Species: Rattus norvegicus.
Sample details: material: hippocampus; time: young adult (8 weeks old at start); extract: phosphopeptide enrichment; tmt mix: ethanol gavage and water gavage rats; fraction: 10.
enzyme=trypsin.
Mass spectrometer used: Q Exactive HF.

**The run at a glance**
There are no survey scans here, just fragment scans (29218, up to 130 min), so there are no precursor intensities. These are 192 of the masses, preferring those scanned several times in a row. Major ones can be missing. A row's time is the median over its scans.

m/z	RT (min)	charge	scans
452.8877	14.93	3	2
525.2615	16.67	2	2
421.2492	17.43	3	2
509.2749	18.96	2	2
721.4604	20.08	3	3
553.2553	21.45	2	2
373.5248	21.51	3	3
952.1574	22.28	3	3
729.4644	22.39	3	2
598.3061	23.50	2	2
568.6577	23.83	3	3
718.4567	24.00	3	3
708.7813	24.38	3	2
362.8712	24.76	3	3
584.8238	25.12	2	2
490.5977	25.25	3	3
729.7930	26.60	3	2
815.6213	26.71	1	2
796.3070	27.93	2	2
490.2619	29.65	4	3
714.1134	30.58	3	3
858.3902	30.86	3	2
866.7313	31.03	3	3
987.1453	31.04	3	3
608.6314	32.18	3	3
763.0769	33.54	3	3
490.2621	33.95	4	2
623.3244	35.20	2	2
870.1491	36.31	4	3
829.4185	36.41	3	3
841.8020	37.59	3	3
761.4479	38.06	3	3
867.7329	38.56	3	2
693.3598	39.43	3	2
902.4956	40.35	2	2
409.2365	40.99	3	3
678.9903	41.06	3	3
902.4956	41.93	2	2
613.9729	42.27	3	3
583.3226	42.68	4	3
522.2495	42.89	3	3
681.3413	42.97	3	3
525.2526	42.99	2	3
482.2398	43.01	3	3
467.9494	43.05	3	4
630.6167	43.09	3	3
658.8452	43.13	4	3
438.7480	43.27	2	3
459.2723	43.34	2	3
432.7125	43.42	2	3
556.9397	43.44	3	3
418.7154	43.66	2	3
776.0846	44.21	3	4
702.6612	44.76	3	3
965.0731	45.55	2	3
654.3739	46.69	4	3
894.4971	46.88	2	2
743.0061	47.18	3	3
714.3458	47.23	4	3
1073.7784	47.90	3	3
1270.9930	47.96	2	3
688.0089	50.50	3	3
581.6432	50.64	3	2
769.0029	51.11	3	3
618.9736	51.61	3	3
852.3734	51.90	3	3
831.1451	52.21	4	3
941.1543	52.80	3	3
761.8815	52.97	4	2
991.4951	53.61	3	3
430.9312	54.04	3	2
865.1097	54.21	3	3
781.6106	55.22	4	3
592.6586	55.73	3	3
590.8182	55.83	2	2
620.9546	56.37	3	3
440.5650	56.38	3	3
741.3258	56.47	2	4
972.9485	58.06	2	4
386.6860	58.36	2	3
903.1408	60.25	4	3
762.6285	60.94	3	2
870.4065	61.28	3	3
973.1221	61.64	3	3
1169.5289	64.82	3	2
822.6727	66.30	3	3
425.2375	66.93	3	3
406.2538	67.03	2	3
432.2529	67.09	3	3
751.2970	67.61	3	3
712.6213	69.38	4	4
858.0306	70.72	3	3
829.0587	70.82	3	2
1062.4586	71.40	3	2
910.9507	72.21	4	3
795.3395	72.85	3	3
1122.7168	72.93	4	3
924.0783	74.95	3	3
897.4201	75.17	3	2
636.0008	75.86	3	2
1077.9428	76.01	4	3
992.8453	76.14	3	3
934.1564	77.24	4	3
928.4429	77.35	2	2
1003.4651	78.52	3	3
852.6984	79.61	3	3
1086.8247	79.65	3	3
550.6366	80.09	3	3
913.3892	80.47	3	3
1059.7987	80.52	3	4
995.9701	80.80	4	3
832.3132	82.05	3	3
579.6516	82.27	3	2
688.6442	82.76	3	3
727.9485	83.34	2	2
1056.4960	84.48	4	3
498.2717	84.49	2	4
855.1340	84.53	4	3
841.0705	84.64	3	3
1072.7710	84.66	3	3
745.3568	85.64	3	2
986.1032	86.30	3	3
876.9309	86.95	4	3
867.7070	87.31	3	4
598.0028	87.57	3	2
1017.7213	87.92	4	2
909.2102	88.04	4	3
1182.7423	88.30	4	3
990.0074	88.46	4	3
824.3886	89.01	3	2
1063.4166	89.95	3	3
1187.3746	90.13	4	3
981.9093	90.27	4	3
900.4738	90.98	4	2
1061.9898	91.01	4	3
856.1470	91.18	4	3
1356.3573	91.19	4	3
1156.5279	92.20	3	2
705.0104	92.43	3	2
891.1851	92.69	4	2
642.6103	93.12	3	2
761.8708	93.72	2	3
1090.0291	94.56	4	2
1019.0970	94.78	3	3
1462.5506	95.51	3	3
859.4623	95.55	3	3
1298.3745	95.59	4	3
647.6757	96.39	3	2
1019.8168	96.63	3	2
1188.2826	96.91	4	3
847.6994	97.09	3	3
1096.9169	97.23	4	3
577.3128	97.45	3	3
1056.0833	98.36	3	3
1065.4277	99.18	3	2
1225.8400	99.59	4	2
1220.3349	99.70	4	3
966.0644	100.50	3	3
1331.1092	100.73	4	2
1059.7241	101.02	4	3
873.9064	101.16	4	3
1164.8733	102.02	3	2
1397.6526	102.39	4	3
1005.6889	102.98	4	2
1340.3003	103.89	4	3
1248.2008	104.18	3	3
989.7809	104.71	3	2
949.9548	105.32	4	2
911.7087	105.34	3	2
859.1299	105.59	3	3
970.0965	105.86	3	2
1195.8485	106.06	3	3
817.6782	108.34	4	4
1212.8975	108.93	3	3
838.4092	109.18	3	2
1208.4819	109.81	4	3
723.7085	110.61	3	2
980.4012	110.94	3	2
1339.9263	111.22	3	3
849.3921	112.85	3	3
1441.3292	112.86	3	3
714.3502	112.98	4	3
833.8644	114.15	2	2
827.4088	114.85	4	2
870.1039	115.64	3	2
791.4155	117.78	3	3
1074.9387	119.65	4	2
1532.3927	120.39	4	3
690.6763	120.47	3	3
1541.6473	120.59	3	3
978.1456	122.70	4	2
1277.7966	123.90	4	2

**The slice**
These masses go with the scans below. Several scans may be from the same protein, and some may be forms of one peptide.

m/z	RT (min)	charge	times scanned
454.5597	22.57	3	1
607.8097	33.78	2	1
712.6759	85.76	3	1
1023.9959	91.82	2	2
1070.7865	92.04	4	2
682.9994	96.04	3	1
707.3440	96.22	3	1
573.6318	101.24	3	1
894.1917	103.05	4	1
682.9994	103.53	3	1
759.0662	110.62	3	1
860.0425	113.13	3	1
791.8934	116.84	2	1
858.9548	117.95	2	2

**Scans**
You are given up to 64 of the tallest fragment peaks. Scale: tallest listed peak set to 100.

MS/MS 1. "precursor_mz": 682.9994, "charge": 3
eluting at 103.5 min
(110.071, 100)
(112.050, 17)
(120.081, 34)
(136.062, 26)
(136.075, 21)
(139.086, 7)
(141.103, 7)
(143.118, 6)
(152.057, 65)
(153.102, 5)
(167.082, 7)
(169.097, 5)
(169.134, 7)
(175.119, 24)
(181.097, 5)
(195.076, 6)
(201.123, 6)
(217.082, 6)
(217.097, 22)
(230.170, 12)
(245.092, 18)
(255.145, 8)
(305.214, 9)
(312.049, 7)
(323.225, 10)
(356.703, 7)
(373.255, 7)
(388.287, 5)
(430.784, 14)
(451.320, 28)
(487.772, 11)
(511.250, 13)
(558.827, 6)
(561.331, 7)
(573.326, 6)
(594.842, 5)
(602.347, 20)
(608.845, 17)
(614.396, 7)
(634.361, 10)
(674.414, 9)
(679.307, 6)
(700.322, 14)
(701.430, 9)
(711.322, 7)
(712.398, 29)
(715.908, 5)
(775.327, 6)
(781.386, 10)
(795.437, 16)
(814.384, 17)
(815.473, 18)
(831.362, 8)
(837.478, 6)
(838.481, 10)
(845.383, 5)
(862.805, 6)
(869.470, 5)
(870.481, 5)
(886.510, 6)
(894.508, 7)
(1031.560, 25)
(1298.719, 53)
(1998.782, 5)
Peptide call: [TMTpro]-S[Phospho]LDMTDNANSQLVVR
Confidence in the match: probable
Protein: Rho guanine nucleotide exchange factor 7 (Arhgef7, A0A8I6AP31)
Matched peaks:
175.119 → y1
305.214 → tag ion
373.255 → y3
602.347 → b3-H3PO4
614.396 → y5
700.322 → b3
701.430 → y6
815.473 → y7
831.362 → b4
886.510 → y8

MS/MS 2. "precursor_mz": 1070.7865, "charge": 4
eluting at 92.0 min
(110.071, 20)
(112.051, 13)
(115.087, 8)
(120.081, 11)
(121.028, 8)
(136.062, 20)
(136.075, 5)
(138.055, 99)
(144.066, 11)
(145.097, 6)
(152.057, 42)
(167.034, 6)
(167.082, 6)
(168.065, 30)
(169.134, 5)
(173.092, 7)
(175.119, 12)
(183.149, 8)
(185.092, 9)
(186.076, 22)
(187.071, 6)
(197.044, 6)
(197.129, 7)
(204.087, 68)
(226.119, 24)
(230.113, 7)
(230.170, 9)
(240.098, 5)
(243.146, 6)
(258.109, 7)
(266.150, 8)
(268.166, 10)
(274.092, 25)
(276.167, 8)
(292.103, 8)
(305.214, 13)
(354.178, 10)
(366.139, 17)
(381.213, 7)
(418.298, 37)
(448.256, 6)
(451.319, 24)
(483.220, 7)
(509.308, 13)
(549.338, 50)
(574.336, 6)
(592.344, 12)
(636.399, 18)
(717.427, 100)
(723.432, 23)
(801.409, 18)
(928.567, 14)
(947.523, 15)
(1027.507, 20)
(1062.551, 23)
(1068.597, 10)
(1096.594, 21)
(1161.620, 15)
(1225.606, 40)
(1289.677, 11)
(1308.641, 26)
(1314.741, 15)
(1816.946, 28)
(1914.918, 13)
Peptide call: [TMTpro]-IMPAPLGTTQPQQENSVGSS[Phospho]PSQTAVQVDSHSGQK[TMTpro]
Confidence in the match: uncertain
Runners-up: [TMTpro]-IMPAPLGTTQPQQENS[Phospho]VGSSPSQTAVQVDSHSGQK[TMTpro] - outside chance; [TMTpro]-IMPAPLGTTQPQQENSVGS[Phospho]SPSQTAVQVDSHSGQK[TMTpro] - outside chance; [TMTpro]-IMPAPLGTTQPQQENSVGSSPS[Phospho]QTAVQVDSHSGQK[TMTpro] - outside chance
The site of the modification is ambiguous.
Protein: BICRA like chromatin remodeling complex associated protein (Bicral, A0ABK0L4W7)
Matched peaks for the first candidate:
110.071 → H immonium
266.150 → int(PAP)
268.166 → int(PLG)
305.214 → tag ion
354.178 → int(QPQ)
418.298 → b1
451.319 → y1
483.220 → int(PQQE)
549.338 → b2
636.399 → y3
717.427 → b4
723.432 → y4
947.523 → y6
1062.551 → y7
1161.620 → y8
1289.677 → y9
1314.741 → b10

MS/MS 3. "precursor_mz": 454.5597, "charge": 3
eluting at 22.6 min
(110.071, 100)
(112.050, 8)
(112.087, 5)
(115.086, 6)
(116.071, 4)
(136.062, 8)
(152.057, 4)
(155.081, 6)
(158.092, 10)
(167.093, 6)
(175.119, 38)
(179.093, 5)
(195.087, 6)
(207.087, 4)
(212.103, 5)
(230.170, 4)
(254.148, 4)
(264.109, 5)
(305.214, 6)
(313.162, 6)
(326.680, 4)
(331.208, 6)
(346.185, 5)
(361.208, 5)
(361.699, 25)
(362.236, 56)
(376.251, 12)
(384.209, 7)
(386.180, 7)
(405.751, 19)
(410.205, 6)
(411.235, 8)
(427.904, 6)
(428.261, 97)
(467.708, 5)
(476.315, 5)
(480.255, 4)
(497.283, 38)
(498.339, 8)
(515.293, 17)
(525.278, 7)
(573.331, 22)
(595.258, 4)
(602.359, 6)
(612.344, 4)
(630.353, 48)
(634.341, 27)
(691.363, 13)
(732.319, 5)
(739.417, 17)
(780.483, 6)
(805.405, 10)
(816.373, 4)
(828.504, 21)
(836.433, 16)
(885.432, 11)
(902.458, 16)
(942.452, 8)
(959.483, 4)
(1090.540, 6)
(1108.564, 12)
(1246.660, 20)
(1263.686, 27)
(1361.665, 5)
Peptide call: [TMTpro]-GPNGHS[Phospho]PGVR
Confidence in the match: secure
Protein: Zinc finger FYVE domain-containing protein 1 (Zfyve1, D4A3T4)
Matched peaks:
110.071 → H immonium
112.087 → R-NH3 immonium
155.081 → int(PG)
158.092 → y1-NH3
167.093 → int(GH-CO)
175.119 → y1
195.087 → int(GH)
212.103 → int(PN)
254.148 → int(PGV)
305.214 → tag ion
331.208 → y3
346.185 → y7-H3PO4^2+
362.236 → b1
384.209 → b5^2+
411.235 → y4-NH3
428.261 → y4
467.708 → b6^2+
497.283 → y5-H3PO4
573.331 → b3
595.258 → y5
602.359 → a4
612.344 → b4-H2O
630.353 → b4
634.341 → y6-H3PO4
691.363 → y7-H3PO4
732.319 → y6
805.405 → y8-H3PO4
836.433 → b6-H3PO4
902.458 → y9-H3PO4
1361.665 → p

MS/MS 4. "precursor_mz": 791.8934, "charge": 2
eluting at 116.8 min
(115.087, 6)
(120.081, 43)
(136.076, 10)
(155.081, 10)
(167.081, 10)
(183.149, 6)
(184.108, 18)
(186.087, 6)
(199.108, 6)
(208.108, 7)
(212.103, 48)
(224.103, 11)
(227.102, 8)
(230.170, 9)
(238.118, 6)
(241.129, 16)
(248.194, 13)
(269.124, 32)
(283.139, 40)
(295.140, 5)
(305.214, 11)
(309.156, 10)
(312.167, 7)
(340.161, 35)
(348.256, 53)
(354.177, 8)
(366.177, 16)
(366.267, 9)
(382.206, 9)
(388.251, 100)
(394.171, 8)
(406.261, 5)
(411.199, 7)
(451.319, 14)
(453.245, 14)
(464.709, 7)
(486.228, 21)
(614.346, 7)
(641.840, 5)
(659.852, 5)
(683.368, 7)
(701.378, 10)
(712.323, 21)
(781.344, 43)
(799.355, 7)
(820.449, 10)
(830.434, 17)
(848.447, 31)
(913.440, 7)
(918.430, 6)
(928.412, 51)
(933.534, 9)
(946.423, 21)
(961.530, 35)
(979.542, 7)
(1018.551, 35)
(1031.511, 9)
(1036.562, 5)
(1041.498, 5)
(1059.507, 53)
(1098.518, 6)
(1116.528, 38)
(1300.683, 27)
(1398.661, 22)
Peptide call: no reliable match

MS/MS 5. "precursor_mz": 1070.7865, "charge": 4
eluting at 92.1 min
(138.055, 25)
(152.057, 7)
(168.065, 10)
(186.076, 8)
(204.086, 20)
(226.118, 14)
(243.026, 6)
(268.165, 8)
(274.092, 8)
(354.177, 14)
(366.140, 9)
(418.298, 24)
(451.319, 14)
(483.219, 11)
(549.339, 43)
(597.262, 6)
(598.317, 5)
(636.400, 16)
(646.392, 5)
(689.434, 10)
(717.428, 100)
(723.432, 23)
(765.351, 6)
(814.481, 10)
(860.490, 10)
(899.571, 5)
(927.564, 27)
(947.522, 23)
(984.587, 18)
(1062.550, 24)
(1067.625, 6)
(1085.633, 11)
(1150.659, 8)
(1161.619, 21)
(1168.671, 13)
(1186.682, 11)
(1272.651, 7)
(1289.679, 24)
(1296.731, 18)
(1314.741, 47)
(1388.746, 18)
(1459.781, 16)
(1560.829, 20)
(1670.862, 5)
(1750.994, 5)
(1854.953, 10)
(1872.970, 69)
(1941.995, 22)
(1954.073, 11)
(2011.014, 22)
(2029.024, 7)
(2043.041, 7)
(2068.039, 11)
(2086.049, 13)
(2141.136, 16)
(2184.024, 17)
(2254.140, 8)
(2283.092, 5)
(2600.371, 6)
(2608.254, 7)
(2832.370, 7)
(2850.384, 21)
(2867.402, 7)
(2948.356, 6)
Peptide call: [TMTpro]-IMPAPLGTTQPQQENSVGSS[Phospho]PSQTAVQVDSHSGQK[TMTpro]
Confidence in the match: favoured
Runners-up: [TMTpro]-IMPAPLGTTQPQQENSVGS[Phospho]SPSQTAVQVDSHSGQK[TMTpro] - outside chance; [TMTpro]-IMPAPLGTTQPQQENSVGSSPS[Phospho]QTAVQVDSHSGQK[TMTpro] - outside chance
The site of the modification is ambiguous.
Protein: BICRA like chromatin remodeling complex associated protein (Bicral, A0ABK0L4W7)
Matched peaks for the first candidate:
226.118 → int(QP)
268.165 → int(PLG)
354.177 → int(QPQ)
418.298 → b1
451.319 → y1
483.219 → int(PQQE)
549.339 → b2
597.262 → int(PQQEN)
598.317 → int(PLGTTQ)
636.400 → y3
646.392 → b3
689.434 → a4
717.428 → b4
723.432 → y4
814.481 → b5
860.490 → y5
899.571 → a6
927.564 → b6
947.522 → y6
984.587 → b7
1062.550 → y7
1067.625 → b8-H2O
1085.633 → b8
1161.619 → y8
1168.671 → b9-H2O
1186.682 → b9
1272.651 → y9-NH3
1289.679 → y9
1296.731 → b10-H2O
1314.741 → b10
1388.746 → y10
1459.781 → y11
1560.829 → y12
1854.953 → y15-H2O
1872.970 → y15
1941.995 → y16-H3PO4
2029.024 → y17-H3PO4
2086.049 → y18-H3PO4
2184.024 → y18
2283.092 → y19
2948.356 → y25-H2O

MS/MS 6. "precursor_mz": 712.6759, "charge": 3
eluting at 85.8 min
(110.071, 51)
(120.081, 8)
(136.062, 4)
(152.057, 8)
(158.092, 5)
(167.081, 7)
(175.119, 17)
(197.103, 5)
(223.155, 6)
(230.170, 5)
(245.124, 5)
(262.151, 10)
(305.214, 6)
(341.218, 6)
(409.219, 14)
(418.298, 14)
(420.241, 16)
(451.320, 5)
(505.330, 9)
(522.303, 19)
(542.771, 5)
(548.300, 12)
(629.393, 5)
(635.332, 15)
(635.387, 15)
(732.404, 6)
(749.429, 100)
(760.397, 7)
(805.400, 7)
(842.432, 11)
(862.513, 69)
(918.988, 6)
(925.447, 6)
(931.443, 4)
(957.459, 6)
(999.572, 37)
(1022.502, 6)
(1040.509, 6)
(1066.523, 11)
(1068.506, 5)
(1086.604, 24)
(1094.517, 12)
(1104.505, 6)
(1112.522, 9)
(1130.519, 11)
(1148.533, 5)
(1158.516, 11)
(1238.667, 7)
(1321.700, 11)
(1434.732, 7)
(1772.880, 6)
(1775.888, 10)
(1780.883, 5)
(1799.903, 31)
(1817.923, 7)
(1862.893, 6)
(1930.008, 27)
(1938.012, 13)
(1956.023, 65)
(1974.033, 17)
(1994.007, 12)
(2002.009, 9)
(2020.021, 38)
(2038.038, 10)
Peptide call: [TMTpro]-DQSTS[Phospho]M[Oxidation]SHINLLFSR
Confidence in the match: uncertain
Runners-up: [TMTpro]-DQST[Phospho]SM[Oxidation]SHINLLFSR - outside chance
The site of the modification is ambiguous.
Protein: Family with sequence similarity 171, member A1 (Fam171a1, A0ABK0M7I5)
Matched peaks for the first candidate:
110.071 → H immonium
120.081 → F immonium
158.092 → y1-NH3
175.119 → y1
245.124 → y2-NH3
262.151 → y2
305.214 → tag ion
341.218 → int(INL)
409.219 → y3
420.241 → b1
522.303 → y4
548.300 → b2
635.332 → b3
635.387 → y5
732.404 → y6-NH3
749.429 → y6
805.400 → b5-H3PO4
862.513 → y7
999.572 → y8
1068.506 → p^2+
1086.604 → y9

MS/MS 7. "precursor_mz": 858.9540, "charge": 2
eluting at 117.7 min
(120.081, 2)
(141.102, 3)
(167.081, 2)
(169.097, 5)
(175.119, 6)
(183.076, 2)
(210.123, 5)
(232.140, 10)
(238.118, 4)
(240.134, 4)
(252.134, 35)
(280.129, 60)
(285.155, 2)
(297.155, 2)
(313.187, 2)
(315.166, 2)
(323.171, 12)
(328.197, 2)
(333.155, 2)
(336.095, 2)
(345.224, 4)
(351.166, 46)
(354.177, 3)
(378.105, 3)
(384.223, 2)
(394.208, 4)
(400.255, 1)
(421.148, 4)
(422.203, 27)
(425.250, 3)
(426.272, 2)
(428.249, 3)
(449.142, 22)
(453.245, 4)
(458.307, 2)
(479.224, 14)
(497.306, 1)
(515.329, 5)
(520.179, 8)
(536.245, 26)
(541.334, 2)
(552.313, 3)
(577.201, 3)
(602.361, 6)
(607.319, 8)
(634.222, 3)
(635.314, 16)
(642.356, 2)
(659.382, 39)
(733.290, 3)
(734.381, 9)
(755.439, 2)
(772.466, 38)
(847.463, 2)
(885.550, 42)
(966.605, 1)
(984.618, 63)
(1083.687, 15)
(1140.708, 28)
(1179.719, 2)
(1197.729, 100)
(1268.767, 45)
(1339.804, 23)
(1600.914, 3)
Peptide call: [Acetyl]-AS[Phospho]PAAGGVVIIGSGLIGR
Confidence in the match: secure
Protein: Lambda-crystallin homolog (Cryl1, Q811X6)
Matched peaks:
141.102 → int(PA-CO)
169.097 → int(PA)
175.119 → y1
183.076 → b2-H3PO4
232.140 → y2
240.134 → int(PAA)
280.129 → b3-H3PO4
285.155 → int(AGGV)
297.155 → int(PAAG)
313.187 → int(GGVV)
315.166 → int(IGSG)
328.197 → y3-NH3
336.095 → int(S[Phospho]PA)
345.224 → y3
351.166 → b4-H3PO4
354.177 → int(PAAGG)
378.105 → b3
421.148 → a4
422.203 → b5-H3PO4
449.142 → b4
453.245 → int(PAAGGV)
458.307 → y4
479.224 → b6-H3PO4
515.329 → y5
520.179 → b5
536.245 → b7-H3PO4
577.201 → b6
602.361 → y6
634.222 → b7
635.314 → b8-H3PO4
642.356 → y7-NH3
659.382 → y7
733.290 → b8
734.381 → b9-H3PO4
755.439 → y8-NH3
772.466 → y8
847.463 → b10-H3PO4
885.550 → y9
966.605 → y10-H2O
984.618 → y10
1083.687 → y11
1140.708 → y12
1179.719 → y13-H2O
1197.729 → y13
1268.767 → y14
1339.804 → y15

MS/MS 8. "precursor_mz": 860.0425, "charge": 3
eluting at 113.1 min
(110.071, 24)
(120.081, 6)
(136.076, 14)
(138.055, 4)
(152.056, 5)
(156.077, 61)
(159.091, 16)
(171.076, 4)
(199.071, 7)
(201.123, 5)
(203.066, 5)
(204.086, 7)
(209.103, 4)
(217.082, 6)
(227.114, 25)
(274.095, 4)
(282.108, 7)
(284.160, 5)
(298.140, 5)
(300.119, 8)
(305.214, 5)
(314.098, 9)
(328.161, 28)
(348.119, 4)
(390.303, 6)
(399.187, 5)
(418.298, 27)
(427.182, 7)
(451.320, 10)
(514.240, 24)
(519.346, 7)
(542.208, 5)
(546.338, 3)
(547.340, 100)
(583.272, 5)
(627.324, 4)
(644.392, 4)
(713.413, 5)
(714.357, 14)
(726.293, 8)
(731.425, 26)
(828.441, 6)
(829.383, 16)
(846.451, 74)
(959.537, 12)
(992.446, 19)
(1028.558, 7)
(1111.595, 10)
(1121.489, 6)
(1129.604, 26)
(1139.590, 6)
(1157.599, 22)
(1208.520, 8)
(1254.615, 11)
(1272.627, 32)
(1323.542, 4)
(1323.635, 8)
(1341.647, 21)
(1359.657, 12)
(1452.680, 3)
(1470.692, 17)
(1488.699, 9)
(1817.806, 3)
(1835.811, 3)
Peptide call: [TMTpro]-LEPSDLS[Phospho]EDSEYDSLWTAH
Confidence in the match: secure
Protein: Rho guanine nucleotide exchange factor 7 (Arhgef7, A0A8I6AP31)
Matched peaks:
110.071 → H immonium
136.076 → Y immonium
156.077 → y1
159.091 → W immonium
199.071 → int(SE-H2O)
201.123 → int(SL)
203.066 → int(SD)
209.103 → y2-H2O
217.082 → int(SE)
227.114 → y2
282.108 → int(PSD-H2O)
300.119 → int(PSD)
305.214 → tag ion
328.161 → y3
390.303 → a1
418.298 → b1
514.240 → y4
519.346 → a2
547.340 → b2
627.324 → y5
644.392 → b3
713.413 → b4-H2O
714.357 → y6
731.425 → b4
828.441 → b5-H2O
829.383 → y7
846.451 → b5
959.537 → b6
992.446 → y8
1028.558 → b7-H3PO4
1121.489 → y9
1157.599 → b8-H3PO4
1208.520 → y10
1272.627 → b9-H3PO4
1323.542 → y11
1359.657 → b10-H3PO4
1488.699 → b11-H3PO4

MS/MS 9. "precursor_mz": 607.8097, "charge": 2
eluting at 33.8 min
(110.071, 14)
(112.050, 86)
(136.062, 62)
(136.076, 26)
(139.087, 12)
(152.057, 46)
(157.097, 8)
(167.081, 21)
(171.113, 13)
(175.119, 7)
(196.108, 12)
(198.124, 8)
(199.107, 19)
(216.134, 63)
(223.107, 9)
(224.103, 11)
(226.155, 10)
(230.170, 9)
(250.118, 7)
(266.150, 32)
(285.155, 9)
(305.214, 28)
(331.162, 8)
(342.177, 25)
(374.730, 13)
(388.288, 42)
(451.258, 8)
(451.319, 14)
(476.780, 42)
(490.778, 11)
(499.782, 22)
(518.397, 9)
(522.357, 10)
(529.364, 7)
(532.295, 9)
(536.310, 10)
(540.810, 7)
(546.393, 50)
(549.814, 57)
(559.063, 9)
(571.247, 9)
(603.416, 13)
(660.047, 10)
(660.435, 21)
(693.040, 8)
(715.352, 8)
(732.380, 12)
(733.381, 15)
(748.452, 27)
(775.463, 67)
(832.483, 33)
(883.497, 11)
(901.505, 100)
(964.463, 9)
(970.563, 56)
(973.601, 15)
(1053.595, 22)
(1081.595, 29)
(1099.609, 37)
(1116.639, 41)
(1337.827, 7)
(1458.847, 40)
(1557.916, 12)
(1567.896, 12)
Peptide call: not identified

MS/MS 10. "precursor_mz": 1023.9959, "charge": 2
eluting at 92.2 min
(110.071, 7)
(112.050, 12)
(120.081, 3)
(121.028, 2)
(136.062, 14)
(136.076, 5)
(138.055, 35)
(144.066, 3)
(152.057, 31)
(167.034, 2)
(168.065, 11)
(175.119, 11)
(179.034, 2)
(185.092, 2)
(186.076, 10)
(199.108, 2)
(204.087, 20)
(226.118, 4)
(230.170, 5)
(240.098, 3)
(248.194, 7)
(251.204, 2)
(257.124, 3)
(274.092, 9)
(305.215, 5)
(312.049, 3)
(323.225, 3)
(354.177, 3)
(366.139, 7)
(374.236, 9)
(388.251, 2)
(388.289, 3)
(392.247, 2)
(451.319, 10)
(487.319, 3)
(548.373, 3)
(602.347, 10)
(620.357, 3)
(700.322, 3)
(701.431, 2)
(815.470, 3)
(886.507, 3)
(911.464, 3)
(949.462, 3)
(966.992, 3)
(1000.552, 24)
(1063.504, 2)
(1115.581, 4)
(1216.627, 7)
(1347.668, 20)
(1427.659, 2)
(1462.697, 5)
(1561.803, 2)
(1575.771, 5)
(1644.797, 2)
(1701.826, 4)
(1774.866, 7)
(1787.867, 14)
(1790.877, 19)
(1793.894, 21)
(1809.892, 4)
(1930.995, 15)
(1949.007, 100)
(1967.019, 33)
The same neutral mass as scan 1, at another charge, but 11 min earlier. Recurring here: scan 1's b3, y1, y6, y7 and y8.
Peptide call: [TMTpro]-S[Phospho]LDMTDNANSQLVVR
Confidence in the match: secure
Protein: Rho guanine nucleotide exchange factor 7 (Arhgef7, A0A8I6AP31)
Matched peaks:
175.119 → y1
305.215 → tag ion
487.319 → b2-H3PO4
602.347 → b3-H3PO4
700.322 → b3
701.431 → y6
815.470 → y7
886.507 → y8
949.462 → b6-H3PO4
1000.552 → y9
1063.504 → b7-H3PO4
1115.581 → y10
1216.627 → y11
1347.668 → y12
1462.697 → y13
1575.771 → y14

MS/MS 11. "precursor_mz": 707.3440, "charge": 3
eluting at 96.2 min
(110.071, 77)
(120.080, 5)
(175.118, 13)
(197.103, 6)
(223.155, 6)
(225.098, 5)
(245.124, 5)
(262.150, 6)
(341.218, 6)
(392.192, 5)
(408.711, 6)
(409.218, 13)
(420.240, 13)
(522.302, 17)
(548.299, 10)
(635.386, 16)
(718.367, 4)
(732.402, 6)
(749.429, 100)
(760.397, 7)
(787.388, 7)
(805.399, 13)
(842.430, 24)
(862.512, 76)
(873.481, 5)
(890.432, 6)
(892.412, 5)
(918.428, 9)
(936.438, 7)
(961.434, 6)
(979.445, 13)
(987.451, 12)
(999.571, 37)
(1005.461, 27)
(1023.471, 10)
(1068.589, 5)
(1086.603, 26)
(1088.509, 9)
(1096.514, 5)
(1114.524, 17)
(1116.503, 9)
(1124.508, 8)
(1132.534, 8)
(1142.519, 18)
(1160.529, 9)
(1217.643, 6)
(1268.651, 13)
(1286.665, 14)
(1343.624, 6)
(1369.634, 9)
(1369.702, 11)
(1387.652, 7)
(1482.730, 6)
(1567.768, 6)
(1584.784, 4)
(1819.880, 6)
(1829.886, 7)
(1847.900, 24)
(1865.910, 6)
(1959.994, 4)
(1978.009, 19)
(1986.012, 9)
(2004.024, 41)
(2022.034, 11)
Peptide call: [TMTpro]-DQSTS[Phospho]MSHINLLFSR
Confidence in the match: uncertain
Runners-up: [TMTpro]-DQS[Phospho]TSMSHINLLFSR - uncertain; [TMTpro]-DQST[Phospho]SMSHINLLFSR - outside chance
The site of the modification is ambiguous.
Protein: Family with sequence similarity 171, member A1 (Fam171a1, A0ABK0M7I5)
Matched peaks for the first candidate:
110.071 → H immonium
120.080 → F immonium
175.118 → y1
197.103 → int(SH-CO)
225.098 → int(SH)
245.124 → y2-NH3
262.150 → y2
341.218 → int(INL)
392.192 → y3-NH3
409.218 → y3
420.240 → b1
522.302 → y4
548.299 → b2
635.386 → y5
718.367 → b4-H2O
732.402 → y6-NH3
749.429 → y6
805.399 → b5-H3PO4
862.512 → y7
936.438 → b6-H3PO4
999.571 → y8
1023.471 → b7-H3PO4
1068.589 → y9-H2O
1086.603 → y9
1160.529 → b8-H3PO4
1217.643 → y10
1286.665 → y11-H3PO4
1387.652 → b10-H3PO4

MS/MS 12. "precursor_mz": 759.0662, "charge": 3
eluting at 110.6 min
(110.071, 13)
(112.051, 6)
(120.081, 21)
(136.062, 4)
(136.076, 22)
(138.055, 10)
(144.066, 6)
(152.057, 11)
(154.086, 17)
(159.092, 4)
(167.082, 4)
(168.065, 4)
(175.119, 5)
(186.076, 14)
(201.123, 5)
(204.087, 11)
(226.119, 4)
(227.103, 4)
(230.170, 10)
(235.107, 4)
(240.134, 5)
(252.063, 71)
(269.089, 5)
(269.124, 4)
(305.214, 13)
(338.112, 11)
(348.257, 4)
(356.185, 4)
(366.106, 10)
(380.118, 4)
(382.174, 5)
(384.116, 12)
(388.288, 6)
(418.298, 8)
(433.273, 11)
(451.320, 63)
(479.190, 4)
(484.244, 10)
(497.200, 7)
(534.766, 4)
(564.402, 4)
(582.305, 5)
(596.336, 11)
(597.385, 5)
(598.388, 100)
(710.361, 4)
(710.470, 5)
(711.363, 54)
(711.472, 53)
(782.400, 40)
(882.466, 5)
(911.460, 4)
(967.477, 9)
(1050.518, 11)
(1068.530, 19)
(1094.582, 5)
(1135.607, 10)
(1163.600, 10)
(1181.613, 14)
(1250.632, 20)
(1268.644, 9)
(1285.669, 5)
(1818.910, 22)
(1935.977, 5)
Peptide call: [TMTpro]-IMFVDPSLTVRADIT[Phospho]GR
Confidence in the match: probable
Protein: Anterior gradient 3, protein disulphide isomerase family member (Agr3, A0ABK0M8U5)
Matched peaks:
120.081 → F immonium
175.119 → y1
305.214 → tag ion
418.298 → b1
484.244 → y8^2+
534.766 → y9^2+
582.305 → y10-H2O^2+
967.477 → y8
1050.518 → y9-H2O
1068.530 → y9
1094.582 → b7
1163.600 → y10-H2O
1181.613 → y10
1250.632 → y11-H2O
1268.644 → y11

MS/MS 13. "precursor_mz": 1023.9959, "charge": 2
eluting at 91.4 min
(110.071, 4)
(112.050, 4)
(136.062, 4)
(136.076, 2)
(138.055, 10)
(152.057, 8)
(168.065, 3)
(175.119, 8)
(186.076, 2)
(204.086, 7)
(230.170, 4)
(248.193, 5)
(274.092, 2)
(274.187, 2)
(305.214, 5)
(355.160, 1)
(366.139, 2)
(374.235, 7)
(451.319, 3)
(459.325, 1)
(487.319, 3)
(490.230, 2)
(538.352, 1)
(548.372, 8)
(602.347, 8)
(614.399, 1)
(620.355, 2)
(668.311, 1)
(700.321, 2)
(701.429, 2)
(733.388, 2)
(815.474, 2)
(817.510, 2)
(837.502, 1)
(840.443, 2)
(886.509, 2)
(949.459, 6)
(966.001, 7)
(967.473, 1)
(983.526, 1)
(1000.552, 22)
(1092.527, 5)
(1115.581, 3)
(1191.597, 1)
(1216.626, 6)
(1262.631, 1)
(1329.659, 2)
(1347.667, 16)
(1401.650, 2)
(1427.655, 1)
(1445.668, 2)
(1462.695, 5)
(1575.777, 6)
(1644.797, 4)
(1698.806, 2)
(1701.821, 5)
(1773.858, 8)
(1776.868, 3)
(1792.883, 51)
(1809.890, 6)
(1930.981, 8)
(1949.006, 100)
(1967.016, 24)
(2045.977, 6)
Same precursor as scan 10. The peaks in common include scan 10's y7, y8, y9, y10, y11, y12, y13 and y14.
Peptide call: [TMTpro]-S[Phospho]LDMTDNANSQLVVR
Confidence in the match: secure
Protein: Rho guanine nucleotide exchange factor 7 (Arhgef7, A0A8I6AP31)
Matched peaks:
175.119 → y1
274.187 → y2
305.214 → tag ion
487.319 → b2-H3PO4
602.347 → b3-H3PO4
614.399 → y5
700.321 → b3
701.429 → y6
733.388 → b4-H3PO4
815.474 → y7
886.509 → y8
949.459 → b6-H3PO4
983.526 → y9-NH3
1000.552 → y9
1115.581 → y10
1216.626 → y11
1329.659 → y12-H2O
1347.667 → y12
1445.668 → y13-NH3
1462.695 → y13
1575.777 → y14

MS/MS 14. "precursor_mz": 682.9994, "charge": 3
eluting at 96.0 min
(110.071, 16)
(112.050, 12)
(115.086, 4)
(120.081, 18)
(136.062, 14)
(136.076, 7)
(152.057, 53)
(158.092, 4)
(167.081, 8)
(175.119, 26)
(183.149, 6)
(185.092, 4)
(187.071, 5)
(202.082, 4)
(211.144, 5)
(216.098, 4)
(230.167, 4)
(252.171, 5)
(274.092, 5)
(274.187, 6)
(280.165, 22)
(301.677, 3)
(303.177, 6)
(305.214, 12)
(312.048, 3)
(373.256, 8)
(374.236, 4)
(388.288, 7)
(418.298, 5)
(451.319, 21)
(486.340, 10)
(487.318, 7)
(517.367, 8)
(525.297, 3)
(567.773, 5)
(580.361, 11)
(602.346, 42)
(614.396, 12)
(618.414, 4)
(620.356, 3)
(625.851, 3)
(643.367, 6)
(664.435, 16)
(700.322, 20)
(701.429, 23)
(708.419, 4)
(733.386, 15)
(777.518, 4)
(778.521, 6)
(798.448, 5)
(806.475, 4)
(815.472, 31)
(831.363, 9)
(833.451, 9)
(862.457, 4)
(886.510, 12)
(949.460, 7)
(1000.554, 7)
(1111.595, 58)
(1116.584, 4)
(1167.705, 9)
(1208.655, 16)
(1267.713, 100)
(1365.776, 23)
Same precursor as scan 1, but 7 min earlier. Recurring here: scan 1's b3, b4, y1, y3, y5, y6, y7 and y8.
Peptide call: [TMTpro]-S[Phospho]LDMTDNANSQLVVR
Confidence in the match: secure
Protein: Rho guanine nucleotide exchange factor 7 (Arhgef7, A0A8I6AP31)
Matched peaks:
158.092 → y1-NH3
175.119 → y1
274.187 → y2
305.214 → tag ion
373.256 → y3
486.340 → y4
487.318 → b2-H3PO4
602.346 → b3-H3PO4
614.396 → y5
700.322 → b3
701.429 → y6
733.386 → b4-H3PO4
798.448 → y7-NH3
815.472 → y7
831.363 → b4
886.510 → y8
949.460 → b6-H3PO4
1000.554 → y9

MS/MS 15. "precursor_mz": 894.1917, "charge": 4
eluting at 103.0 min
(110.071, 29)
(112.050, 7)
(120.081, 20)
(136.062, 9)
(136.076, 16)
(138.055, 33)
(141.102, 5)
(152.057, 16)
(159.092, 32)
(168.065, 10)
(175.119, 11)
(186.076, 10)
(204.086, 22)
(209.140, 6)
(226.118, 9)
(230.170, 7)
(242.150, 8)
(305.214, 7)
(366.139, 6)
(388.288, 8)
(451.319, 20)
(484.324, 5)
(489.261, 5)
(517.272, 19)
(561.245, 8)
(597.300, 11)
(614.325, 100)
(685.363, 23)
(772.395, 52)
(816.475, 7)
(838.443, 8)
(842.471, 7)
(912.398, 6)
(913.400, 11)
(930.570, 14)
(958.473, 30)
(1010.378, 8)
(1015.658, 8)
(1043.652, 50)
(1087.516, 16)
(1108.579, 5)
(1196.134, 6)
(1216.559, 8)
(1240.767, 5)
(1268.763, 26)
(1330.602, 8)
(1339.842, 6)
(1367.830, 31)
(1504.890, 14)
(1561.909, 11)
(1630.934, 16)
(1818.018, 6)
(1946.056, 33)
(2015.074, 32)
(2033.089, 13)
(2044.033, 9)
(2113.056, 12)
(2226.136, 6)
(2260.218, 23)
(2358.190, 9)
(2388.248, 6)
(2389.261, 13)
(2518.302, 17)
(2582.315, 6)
Peptide call: [TMTpro]-RELAGVLPQVHGS[Phospho]WESLNEEWSAPPASSR
Confidence in the match: probable
Runners-up: [TMTpro]-RELAGVLPQVHGSWES[Phospho]LNEEWSAPPASSR - outside chance
The site of the modification is ambiguous.
Protein: Cdc42 effector protein 1 (Cdc42ep1, A1A5P0)
Matched peaks for the first candidate:
110.071 → H immonium
159.092 → W immonium
175.119 → y1
226.118 → int(PQ)
242.150 → int(LAG)
305.214 → tag ion
517.272 → y5
597.300 → y6-NH3
614.325 → y6
685.363 → y7
772.395 → y8
930.570 → b6
958.473 → y9
1015.658 → a7
1043.652 → b7
1087.516 → y10
1216.559 → y11
1240.767 → a9
1268.763 → b9
1330.602 → y12
1339.842 → a10
1367.830 → b10
1504.890 → b11
1561.909 → b12
1630.934 → b13-H3PO4
1946.056 → b15-H3PO4
2033.089 → b16-H3PO4
2044.033 → b15
2113.056 → b16-H2O
2226.136 → b17-H2O
2260.218 → b18-H3PO4
2358.190 → b18
2389.261 → b19-H3PO4
2518.302 → b20-H3PO4

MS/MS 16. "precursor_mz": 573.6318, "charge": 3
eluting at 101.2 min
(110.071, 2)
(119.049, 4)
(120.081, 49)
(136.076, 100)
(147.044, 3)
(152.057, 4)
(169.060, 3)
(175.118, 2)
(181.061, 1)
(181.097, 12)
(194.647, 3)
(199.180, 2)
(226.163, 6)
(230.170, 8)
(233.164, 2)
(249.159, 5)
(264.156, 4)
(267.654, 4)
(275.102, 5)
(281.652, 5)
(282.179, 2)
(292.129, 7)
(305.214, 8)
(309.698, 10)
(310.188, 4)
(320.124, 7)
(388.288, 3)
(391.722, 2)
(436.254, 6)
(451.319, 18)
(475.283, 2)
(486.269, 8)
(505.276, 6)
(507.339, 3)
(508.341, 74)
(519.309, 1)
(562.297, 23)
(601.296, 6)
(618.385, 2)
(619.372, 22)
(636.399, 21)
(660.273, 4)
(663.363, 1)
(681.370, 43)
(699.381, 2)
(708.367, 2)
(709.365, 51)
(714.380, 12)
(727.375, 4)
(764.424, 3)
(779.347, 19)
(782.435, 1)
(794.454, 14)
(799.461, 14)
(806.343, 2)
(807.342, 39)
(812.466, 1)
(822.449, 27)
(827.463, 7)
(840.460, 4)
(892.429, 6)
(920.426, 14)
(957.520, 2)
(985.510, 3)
Peptide call: [TMTpro]-MS[Phospho]GFIYQGK[TMTpro]
Confidence in the match: secure
Protein: Rho guanine nucleotide exchange factor 7 (Arhgef7, A0A8I6AP31)
Matched peaks:
120.081 → F immonium
136.076 → Y immonium
226.163 → y1^2+
292.129 → int(YQ)
305.214 → tag ion
310.188 → y3-NH3^2+
391.722 → y4-NH3^2+
436.254 → b1
451.319 → y1
505.276 → b2-H3PO4
508.341 → y2
562.297 → b3-H3PO4
618.385 → y3-H2O
619.372 → y3-NH3
636.399 → y3
660.273 → b3
709.365 → b4-H3PO4
779.347 → a4
782.435 → y4-NH3
799.461 → y4
807.342 → b4
822.449 → b5-H3PO4
892.429 → a5
920.426 → b5
985.510 → b6-H3PO4

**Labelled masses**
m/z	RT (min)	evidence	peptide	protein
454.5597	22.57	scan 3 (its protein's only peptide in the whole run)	[TMTpro]-GPNGHS[Phospho]PGVR	Zfyve1 (rests on one peptide)
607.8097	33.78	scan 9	unlabelled	-
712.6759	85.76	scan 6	[TMTpro]-DQSTS[Phospho]M[Oxidation]SHINLLFSR (site uncertain)	Fam171a1
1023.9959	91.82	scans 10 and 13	[TMTpro]-S[Phospho]LDMTDNANSQLVVR	Arhgef7
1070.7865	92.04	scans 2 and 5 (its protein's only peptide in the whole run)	[TMTpro]-IMPAPLGTTQPQQENSVGSS[Phospho]PSQTAVQVDSHSGQK[TMTpro] (site uncertain)	Bicral (rests on one peptide)
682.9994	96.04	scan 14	[TMTpro]-S[Phospho]LDMTDNANSQLVVR	Arhgef7
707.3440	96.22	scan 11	[TMTpro]-DQSTS[Phospho]MSHINLLFSR (site uncertain)	Fam171a1
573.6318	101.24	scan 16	[TMTpro]-MS[Phospho]GFIYQGK[TMTpro]	Arhgef7
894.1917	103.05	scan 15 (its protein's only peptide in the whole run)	[TMTpro]-RELAGVLPQVHGS[Phospho]WESLNEEWSAPPASSR (site uncertain)	Cdc42ep1 (rests on one peptide)
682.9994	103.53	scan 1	[TMTpro]-S[Phospho]LDMTDNANSQLVVR	Arhgef7
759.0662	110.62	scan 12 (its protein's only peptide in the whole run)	[TMTpro]-IMFVDPSLTVRADIT[Phospho]GR	Agr3 (rests on one peptide)
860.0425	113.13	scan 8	[TMTpro]-LEPSDLS[Phospho]EDSEYDSLWTAH	Arhgef7
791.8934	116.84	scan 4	unlabelled	-
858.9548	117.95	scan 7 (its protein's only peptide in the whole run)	[Acetyl]-AS[Phospho]PAAGGVVIIGSGLIGR	Cryl1 (rests on one peptide)

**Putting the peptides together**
- Scans 1, 8, 10, 13, 14 and 16: 3 peptides of Rho guanine nucleotide exchange factor 7 (Arhgef7, A0A8I6AP31). These scans cover residues 223-237, 564-572 and 812-830 of its 930 residues.